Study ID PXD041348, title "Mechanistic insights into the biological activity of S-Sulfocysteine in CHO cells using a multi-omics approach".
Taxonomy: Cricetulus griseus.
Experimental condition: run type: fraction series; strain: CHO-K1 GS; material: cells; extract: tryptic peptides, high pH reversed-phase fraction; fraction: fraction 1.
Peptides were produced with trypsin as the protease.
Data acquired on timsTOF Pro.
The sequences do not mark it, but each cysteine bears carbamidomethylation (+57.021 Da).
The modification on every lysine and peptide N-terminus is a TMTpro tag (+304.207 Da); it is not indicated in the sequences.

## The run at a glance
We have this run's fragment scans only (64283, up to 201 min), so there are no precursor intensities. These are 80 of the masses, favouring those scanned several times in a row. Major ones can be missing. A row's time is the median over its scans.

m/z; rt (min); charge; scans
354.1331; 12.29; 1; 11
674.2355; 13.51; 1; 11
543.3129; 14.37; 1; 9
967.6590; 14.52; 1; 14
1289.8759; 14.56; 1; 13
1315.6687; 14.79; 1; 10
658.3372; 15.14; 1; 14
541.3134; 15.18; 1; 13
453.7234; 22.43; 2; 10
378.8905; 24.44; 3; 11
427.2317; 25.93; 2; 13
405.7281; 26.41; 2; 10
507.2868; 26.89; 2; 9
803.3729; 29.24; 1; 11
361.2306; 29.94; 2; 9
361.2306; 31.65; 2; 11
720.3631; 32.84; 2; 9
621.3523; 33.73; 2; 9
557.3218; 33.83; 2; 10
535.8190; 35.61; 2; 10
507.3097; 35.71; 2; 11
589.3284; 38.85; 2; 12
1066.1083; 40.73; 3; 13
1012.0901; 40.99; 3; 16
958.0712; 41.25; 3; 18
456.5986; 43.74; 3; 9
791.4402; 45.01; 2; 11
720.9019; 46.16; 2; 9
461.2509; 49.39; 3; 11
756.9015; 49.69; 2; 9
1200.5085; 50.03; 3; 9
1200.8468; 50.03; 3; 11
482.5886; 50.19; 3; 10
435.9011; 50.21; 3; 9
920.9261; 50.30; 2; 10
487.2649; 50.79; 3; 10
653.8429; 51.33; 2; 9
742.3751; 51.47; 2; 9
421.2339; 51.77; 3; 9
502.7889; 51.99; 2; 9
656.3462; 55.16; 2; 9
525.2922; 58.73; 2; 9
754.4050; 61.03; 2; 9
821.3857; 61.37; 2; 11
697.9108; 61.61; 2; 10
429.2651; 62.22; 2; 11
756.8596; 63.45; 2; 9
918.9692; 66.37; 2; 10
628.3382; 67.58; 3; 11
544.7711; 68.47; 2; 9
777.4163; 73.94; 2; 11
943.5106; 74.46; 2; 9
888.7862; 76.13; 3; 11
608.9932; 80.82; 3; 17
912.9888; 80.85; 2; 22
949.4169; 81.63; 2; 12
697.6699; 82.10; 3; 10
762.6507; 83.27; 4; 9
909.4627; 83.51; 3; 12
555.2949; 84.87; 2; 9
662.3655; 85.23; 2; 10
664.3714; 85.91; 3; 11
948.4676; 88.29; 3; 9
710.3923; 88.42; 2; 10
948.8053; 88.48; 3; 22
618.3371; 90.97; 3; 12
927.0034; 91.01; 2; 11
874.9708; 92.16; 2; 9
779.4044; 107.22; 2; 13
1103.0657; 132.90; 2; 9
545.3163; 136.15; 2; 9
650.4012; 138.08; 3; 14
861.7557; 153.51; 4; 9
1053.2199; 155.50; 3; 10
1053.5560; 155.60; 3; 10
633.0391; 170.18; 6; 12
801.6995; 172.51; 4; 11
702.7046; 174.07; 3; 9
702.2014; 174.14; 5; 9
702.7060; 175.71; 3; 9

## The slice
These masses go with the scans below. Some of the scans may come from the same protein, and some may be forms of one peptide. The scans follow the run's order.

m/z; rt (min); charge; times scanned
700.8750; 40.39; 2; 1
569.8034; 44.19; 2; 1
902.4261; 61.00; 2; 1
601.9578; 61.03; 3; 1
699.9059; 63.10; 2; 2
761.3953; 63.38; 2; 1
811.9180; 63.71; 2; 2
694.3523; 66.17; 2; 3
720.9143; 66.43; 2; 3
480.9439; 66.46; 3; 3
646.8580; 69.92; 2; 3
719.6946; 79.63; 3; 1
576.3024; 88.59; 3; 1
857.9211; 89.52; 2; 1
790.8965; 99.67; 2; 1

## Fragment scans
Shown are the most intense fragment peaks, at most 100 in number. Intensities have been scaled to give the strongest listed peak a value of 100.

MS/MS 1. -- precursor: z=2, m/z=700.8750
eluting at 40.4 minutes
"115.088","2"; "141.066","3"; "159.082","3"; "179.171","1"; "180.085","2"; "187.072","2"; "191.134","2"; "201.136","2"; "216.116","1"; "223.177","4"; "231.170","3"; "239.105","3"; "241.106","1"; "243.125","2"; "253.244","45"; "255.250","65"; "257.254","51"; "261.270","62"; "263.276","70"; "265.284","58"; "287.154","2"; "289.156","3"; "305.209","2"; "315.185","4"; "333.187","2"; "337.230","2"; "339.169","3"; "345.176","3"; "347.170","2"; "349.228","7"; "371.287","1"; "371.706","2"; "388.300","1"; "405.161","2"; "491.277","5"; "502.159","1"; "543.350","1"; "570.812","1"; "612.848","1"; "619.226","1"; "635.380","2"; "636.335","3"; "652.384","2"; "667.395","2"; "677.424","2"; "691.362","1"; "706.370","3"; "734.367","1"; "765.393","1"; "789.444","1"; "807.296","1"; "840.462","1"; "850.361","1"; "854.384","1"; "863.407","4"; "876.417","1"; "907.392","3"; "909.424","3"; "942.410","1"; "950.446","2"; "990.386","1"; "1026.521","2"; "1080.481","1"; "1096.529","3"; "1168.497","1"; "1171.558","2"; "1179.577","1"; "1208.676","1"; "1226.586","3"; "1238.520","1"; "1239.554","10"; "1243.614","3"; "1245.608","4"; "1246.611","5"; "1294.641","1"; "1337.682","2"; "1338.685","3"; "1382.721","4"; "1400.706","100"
Marked peaks:
491.277,b(2)
667.395,y(3)
706.370,a(4)
734.367,b(4)
863.407,b(5)
950.446,b(6)
Top hit: ADNEESK
Est. probability: 0.25
Lower-ranked matches: something else (0.75)

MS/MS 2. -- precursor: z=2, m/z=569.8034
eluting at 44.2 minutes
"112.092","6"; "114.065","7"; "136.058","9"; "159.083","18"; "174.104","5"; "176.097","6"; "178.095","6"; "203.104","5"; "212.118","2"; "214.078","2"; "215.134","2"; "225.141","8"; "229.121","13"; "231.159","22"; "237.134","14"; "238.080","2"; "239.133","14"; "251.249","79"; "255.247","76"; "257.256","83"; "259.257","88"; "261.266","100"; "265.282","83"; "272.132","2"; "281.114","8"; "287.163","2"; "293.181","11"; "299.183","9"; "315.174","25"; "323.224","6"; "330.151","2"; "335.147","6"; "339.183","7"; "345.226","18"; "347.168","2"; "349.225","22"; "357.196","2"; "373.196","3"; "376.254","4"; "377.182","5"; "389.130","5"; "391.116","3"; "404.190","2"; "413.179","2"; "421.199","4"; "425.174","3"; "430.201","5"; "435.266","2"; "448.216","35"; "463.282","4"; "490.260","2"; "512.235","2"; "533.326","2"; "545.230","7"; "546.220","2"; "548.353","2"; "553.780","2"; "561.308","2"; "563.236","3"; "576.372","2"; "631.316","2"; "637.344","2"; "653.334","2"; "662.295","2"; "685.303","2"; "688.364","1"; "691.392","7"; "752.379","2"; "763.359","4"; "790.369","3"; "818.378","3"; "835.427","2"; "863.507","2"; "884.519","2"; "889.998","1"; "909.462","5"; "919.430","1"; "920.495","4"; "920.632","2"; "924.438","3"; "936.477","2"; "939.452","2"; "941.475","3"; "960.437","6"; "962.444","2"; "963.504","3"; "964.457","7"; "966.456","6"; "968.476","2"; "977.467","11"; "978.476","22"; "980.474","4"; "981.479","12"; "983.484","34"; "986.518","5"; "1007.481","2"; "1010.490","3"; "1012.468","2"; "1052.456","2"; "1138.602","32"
Marked peaks:
272.132,y(2)-H2O
330.151,y(6)-NH3^2
347.168,y(3)
376.254,b(1)
430.201,y(4)-H2O
448.216,y(4)
463.282,b(2)
545.230,y(5)-H2O
546.220,y(5)-NH3
563.236,y(5)
576.372,b(3)
691.392,b(4)
763.359,y(7)
1138.602,p
Top hit: ASIDTGDR
Est. probability: 0.55
Lower-ranked matches: something else (0.45)

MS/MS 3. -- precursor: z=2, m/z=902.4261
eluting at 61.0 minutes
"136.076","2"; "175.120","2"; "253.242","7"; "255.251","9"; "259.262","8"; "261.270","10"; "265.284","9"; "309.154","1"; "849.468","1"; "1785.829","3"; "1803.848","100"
Marked peaks:
136.076,imm(Y)
175.120,y(1)
849.468,b(5)
1803.848,p
Top hit: LQESSPGYSCSER
Est. probability: 0.60
Lower-ranked matches: something else (0.40)

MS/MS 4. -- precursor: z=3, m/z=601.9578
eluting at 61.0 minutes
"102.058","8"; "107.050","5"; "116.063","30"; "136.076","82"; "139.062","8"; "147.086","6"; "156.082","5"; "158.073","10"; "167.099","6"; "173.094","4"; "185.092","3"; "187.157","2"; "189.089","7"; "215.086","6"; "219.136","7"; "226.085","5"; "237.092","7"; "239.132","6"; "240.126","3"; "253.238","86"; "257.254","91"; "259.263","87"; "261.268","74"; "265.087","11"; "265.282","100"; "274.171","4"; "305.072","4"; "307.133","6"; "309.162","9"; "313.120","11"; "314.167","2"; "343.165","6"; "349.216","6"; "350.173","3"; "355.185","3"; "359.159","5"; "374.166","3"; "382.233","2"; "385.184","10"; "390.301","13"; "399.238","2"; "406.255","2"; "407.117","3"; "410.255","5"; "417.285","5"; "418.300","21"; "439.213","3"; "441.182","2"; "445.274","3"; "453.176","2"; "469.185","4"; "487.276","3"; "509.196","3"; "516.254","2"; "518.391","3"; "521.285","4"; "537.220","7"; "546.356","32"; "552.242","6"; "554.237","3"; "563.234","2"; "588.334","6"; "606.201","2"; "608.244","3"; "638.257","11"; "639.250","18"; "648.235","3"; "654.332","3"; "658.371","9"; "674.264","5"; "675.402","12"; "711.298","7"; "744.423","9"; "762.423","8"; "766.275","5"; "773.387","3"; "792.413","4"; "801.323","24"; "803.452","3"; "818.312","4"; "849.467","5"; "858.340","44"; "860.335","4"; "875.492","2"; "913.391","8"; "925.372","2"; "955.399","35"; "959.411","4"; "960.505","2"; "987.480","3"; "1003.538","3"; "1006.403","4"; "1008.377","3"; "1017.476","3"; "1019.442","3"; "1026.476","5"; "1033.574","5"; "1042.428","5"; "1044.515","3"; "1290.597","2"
Marked peaks:
136.076,imm(Y)
374.166,y(3)-NH3
390.301,a(1)
418.300,b(1)
546.356,b(2)
638.257,y(5)
658.371,b(3)-NH3
675.402,b(3)
744.423,b(4)-H2O
762.423,b(4)
801.323,y(6)
849.467,b(5)
858.340,y(7)
955.399,y(8)
1003.538,b(7)
1042.428,y(9)
Top hit: LQESSPGYSCSER
Est. probability: 0.99

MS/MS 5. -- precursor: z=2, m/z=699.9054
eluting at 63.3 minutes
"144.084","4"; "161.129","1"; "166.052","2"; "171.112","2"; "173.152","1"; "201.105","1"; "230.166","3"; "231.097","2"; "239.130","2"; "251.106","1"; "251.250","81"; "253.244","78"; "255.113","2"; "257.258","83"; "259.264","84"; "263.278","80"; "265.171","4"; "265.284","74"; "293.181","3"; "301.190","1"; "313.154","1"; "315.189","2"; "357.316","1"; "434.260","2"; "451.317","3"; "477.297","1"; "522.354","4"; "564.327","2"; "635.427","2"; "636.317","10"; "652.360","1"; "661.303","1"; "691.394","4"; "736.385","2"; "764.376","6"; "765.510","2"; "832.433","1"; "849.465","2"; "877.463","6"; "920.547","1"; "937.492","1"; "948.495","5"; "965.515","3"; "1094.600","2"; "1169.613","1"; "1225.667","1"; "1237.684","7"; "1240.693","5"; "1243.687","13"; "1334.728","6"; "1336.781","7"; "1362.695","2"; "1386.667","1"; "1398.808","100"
Marked peaks:
434.260,b(1)
451.317,y(1)
522.354,y(2)
636.317,b(3)
691.394,p-NH3^2
736.385,a(4)
764.376,b(4)
849.465,a(5)
877.463,b(5)
948.495,b(6)
1398.808,p
Top hit: ESDQLAK
Est. probability: 0.90

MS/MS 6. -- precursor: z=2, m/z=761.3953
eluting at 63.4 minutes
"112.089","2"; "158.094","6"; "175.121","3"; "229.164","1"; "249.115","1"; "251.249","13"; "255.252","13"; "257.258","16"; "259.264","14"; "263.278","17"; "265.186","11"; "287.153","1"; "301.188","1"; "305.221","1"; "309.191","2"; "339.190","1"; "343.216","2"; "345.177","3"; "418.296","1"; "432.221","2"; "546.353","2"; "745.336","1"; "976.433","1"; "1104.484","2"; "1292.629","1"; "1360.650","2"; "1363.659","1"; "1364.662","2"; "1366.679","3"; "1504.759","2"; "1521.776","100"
Marked peaks:
158.094,y(1)-NH3
175.121,y(1)
418.296,b(1)
432.221,y(4)
546.353,b(2)
976.433,y(9)
1104.484,y(10)
1521.776,p
Top hit: IQVDNTDAEGR
Est. probability: 0.75
Lower-ranked matches: something else (0.25)

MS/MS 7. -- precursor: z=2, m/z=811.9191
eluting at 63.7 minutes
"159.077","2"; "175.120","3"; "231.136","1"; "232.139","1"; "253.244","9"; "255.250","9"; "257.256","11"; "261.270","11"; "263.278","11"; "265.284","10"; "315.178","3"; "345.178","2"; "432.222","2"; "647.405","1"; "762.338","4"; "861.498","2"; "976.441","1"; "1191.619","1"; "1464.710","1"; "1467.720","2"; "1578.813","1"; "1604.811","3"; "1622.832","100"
Marked peaks:
175.120,y(1)
232.139,y(2)
432.222,y(4)
647.405,b(3)
762.338,y(7)
861.498,b(5)
976.441,y(9)
1191.619,b(8)
1622.832,p
Top hit: TIQVDNTDAEGR
Est. probability: 0.90

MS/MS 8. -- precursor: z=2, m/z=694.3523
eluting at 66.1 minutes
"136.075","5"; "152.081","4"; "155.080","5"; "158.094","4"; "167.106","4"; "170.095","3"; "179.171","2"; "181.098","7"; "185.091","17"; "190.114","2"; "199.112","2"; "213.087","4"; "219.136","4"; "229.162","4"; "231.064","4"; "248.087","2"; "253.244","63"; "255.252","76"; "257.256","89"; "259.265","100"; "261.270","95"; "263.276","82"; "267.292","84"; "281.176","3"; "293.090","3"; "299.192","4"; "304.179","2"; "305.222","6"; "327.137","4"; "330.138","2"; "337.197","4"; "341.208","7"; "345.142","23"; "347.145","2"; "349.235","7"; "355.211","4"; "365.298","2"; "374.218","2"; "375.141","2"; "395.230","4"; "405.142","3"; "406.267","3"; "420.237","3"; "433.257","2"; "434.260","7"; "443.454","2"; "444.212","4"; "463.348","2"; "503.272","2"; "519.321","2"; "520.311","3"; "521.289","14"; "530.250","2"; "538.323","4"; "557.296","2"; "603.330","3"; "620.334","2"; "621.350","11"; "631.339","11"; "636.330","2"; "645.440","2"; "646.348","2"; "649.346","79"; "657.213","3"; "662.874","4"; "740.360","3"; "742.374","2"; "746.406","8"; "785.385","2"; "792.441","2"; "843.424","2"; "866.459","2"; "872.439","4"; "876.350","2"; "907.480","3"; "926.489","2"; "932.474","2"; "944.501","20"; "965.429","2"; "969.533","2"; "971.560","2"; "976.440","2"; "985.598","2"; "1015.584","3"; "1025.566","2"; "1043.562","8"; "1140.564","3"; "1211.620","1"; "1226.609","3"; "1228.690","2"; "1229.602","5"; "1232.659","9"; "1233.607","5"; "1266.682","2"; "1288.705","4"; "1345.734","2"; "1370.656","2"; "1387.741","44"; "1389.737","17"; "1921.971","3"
Marked peaks:
231.064,y(2)-NH3
248.087,y(2)
345.142,y(3)
406.267,a(1)
434.260,b(1)
444.212,y(4)
503.272,b(2)-H2O
521.289,b(2)
621.350,a(3)
631.339,b(3)-H2O
649.346,b(3)
746.406,b(4)
926.489,b(6)-H2O
944.501,b(6)
1025.566,b(7)-H2O
1043.562,b(7)
Top hit: ESQPPTVPDN
Est. probability: 0.99

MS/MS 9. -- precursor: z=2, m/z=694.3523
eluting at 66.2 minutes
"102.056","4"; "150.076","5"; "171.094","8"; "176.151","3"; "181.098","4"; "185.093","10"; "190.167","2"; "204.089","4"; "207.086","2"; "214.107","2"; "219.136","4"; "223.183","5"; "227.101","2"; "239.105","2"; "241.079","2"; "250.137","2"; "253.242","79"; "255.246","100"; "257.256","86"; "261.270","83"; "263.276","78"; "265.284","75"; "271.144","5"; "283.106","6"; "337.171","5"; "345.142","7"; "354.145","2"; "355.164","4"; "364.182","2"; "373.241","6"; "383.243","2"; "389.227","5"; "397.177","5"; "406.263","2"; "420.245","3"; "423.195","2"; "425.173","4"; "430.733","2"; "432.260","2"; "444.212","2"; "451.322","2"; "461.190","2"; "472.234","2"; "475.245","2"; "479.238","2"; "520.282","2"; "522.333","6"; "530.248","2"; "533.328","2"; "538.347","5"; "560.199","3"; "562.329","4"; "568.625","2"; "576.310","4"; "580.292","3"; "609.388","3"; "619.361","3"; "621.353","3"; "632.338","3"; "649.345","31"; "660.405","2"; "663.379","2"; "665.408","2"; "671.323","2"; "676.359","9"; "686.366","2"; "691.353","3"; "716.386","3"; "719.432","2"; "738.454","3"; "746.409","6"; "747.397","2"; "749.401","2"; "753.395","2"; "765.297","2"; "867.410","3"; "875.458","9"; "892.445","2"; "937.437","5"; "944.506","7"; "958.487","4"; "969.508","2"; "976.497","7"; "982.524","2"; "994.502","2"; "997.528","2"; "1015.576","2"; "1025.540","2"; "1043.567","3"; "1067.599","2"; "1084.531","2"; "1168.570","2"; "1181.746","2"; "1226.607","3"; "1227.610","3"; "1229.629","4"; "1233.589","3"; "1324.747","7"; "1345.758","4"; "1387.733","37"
The same neutral mass and time as scan 8, whose b(3), b(4), b(6), b(7), y(3) and y(4) are here too. So it is probably the same peptide, though this scan can't settle it alone.
Marked peaks: no assignments
Top hit: none found

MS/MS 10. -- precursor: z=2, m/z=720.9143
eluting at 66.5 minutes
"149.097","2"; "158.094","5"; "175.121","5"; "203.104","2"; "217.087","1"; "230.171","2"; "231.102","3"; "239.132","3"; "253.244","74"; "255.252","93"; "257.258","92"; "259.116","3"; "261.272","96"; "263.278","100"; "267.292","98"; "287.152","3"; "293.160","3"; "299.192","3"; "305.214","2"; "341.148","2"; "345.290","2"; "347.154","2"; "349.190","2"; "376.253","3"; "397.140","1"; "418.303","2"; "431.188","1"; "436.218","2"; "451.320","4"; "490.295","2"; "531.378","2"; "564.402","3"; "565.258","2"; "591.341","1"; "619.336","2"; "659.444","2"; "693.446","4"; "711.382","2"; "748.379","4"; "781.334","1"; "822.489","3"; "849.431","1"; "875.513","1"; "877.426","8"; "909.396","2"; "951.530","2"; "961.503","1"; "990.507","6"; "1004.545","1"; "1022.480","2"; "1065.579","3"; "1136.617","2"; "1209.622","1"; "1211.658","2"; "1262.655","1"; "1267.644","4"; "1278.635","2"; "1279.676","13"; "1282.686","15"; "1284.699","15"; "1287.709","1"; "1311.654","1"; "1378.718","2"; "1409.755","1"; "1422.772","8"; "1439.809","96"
Marked peaks:
305.214,cleaved tag
376.253,b(1)
451.320,y(1)
490.295,b(2)
564.402,y(2)
591.341,a(3)
619.336,b(3)
693.446,y(3)
748.379,b(4)
822.489,y(4)
849.431,a(5)
877.426,b(5)
951.530,y(5)
990.507,b(6)
1065.579,y(6)
Top hit: ANEEELK
Est. probability: 0.90
Likely also present: LLQSEESSSR [z=2] - y(4) 436.218, y(5) 565.258, b(3) 659.444, y(7) 781.334, b(5) 875.513, y(8) 909.396, y(9) 1022.480

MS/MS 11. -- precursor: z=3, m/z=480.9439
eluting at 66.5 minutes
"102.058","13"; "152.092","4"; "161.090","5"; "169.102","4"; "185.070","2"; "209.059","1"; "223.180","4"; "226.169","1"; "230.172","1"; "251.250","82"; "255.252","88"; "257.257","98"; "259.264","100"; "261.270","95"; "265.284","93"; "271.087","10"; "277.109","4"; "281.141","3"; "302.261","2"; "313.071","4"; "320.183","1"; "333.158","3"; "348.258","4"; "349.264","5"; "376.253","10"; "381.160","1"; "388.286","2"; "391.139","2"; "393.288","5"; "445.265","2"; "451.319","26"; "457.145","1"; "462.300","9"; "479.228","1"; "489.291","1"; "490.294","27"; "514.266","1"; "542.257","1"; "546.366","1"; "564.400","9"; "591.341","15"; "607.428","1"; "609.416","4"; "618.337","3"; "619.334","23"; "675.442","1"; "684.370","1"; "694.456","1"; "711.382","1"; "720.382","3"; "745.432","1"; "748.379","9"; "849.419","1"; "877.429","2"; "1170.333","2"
The same neutral mass as scan 10, in a different charge state and at about the same time. The peaks in common include scan 10's b(1), b(2), b(3), b(4), b(5), y(1) and y(2).
Marked peaks:
348.258,a(1)
376.253,b(1)
451.319,y(1)
462.300,a(2)
490.294,b(2)
564.400,y(2)
591.341,a(3)
619.334,b(3)
675.442,y(3)-H2O
720.382,a(4)
748.379,b(4)
877.429,b(5)
Top hit: ANEEELK
Est. probability: 0.98

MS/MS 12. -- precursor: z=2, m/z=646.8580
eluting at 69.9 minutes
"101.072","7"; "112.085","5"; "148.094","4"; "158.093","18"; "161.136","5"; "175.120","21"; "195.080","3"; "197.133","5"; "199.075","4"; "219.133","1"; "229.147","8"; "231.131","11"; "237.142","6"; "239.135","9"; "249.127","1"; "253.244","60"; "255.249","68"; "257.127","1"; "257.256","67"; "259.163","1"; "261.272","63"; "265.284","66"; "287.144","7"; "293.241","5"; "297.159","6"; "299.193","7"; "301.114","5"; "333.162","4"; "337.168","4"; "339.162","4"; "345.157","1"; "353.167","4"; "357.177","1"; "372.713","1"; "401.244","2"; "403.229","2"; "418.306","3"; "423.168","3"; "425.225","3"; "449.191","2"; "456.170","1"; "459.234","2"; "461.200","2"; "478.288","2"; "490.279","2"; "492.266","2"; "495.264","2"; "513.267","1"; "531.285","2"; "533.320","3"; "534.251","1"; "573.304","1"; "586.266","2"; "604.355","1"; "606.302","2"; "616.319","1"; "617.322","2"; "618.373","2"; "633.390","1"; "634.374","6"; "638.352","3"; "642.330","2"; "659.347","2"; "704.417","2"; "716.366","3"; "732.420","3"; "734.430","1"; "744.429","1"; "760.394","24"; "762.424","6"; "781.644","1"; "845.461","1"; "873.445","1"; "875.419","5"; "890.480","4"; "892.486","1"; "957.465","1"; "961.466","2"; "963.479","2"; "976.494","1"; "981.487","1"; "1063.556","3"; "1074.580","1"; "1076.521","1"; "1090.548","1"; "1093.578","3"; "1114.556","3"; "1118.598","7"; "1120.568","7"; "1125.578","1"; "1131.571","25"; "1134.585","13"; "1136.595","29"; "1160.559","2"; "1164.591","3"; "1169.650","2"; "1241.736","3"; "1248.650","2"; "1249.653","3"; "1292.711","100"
Marked peaks:
101.072,imm(Q)
112.085,imm(R-NH3)
158.093,y(1)-NH3
175.120,y(1)
403.229,y(3)
418.306,b(1)
531.285,y(4)
533.320,b(2)
634.374,b(3)
638.352,p-NH3^2
642.330,y(5)-NH3
659.347,y(5)
734.430,a(4)
744.429,b(4)-H2O
760.394,y(6)
762.424,b(4)
875.419,y(7)
890.480,b(5)
1118.598,b(7)
1292.711,p
Top hit: IDTQQLDR
Est. probability: 0.90

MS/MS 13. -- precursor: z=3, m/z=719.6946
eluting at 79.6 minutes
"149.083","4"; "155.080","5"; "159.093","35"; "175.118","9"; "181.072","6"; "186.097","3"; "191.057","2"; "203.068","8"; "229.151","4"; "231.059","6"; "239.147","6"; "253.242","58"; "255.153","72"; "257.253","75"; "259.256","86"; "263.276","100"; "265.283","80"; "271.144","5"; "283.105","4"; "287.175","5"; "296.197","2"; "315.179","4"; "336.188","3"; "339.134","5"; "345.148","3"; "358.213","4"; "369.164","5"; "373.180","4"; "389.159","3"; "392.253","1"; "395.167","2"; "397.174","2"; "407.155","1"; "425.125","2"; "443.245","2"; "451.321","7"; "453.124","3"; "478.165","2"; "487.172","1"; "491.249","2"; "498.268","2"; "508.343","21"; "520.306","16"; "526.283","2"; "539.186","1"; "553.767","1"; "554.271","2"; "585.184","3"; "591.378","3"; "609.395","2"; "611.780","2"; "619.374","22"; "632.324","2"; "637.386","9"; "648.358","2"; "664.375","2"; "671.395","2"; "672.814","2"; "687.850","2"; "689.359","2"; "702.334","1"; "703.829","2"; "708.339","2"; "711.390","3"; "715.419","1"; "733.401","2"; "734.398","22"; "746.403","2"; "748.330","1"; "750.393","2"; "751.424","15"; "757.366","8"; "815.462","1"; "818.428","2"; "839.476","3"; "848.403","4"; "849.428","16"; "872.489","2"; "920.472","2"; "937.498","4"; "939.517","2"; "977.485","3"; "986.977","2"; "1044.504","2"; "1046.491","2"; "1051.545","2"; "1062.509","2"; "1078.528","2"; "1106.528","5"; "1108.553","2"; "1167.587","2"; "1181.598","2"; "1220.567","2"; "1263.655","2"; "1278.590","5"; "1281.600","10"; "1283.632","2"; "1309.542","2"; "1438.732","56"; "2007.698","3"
Marked peaks:
159.093,imm(W)
392.253,b(1)
451.321,y(1)
508.343,y(2)
520.306,b(3)
526.283,y(6)^2
591.378,a(4)
619.374,b(4)
637.386,y(3)
703.829,y(9)-NH3^2
734.398,b(5)
751.424,y(4)
849.428,b(6)
920.472,y(5)-NH3
937.498,y(5)
977.485,b(7)
1051.545,y(6)
1078.528,a(8)
1106.528,b(8)
1220.567,b(9)
Top hit: SAGVDDQENWNEGK
Est. probability: 0.99

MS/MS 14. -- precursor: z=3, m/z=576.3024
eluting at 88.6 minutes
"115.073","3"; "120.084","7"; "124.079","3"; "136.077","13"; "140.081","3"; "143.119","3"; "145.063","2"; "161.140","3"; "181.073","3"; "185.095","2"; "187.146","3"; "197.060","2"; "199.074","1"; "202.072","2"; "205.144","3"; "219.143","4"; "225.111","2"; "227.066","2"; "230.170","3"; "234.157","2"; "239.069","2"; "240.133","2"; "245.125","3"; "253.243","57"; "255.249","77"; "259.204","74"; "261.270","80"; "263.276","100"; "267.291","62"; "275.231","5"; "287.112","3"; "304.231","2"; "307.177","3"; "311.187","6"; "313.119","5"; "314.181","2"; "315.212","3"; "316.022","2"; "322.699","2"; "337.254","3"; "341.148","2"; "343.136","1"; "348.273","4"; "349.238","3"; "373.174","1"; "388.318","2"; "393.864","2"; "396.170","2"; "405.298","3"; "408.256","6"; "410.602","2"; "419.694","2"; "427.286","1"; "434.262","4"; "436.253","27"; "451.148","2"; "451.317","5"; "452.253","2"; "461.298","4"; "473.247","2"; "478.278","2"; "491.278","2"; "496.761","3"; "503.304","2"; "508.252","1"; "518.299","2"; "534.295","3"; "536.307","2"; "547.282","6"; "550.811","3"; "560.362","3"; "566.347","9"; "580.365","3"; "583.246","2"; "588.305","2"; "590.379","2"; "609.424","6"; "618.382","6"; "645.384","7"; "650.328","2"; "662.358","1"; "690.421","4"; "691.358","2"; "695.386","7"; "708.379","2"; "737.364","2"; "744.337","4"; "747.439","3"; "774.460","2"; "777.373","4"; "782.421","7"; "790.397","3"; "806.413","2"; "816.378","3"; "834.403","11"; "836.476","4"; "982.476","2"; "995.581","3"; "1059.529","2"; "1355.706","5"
Marked peaks: no assignments
Top hit: no peptide assigned

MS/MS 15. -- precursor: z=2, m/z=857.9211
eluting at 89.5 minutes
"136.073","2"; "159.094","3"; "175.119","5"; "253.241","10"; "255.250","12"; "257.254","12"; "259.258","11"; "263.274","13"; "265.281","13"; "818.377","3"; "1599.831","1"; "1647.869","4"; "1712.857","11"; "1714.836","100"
Marked peaks:
136.073,imm(Y)
159.094,imm(W)
175.119,y(1)
818.377,y(6)
1714.836,p
Top hit: LYGSGDQEAWER
Est. probability: 0.60
Lower-ranked matches: something else (0.40)

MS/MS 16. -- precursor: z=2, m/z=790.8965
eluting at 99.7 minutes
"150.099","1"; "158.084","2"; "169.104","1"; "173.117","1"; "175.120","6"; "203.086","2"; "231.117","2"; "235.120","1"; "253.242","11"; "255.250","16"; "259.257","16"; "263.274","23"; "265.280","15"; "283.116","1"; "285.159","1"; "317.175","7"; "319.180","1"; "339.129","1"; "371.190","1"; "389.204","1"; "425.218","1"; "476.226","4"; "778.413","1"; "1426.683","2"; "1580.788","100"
Marked peaks:
175.120,y(1)
476.226,y(3)
1580.788,p
Top hit: SLIEEGGDWDR
Est. probability: 0.60
Lower-ranked matches: something else (0.40)

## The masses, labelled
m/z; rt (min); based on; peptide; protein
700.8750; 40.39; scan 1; ADNEESK (only a guess); Nup153, if the peptide is right
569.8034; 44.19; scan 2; ASIDTGDR (uncertain); Lap3, if the peptide is right
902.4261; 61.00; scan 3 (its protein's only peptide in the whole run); LQESSPGYSCSER (uncertain); Gpr180, if the peptide is right (rests on one peptide)
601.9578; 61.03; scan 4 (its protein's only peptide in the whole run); LQESSPGYSCSER; Gpr180 (rests on one peptide)
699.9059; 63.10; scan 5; ESDQLAK; Nup153
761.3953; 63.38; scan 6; IQVDNTDAEGR (uncertain); Lap3, if the peptide is right
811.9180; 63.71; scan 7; TIQVDNTDAEGR; Lap3
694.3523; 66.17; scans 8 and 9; ESQPPTVPDN; Pcm1
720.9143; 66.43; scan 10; ANEEELK; Psmd6
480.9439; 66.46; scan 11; ANEEELK; Psmd6
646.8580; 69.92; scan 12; IDTQQLDR; Pcm1
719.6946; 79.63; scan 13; SAGVDDQENWNEGK; Lap3
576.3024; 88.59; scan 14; unknown; -
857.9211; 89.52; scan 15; LYGSGDQEAWER (uncertain); Lap3, if the peptide is right
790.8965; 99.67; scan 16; SLIEEGGDWDR (uncertain); Psmd6, if the peptide is right

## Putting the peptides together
- Scans 7 and 13: 2 peptides of Cytosol aminopeptidase (Lap3, A0A098KXE1). These scans cover residues 105-118 and 357-368 of its 519 residues. Scans 2, 6 and 15 may belong here too.
- Scans 8 and 12: 2 peptides of Pericentriolar material 1 protein isoform X1 (Pcm1, A0A9J7F475). These scans cover residues 487-496 and 1723-1730 of its 2162 residues.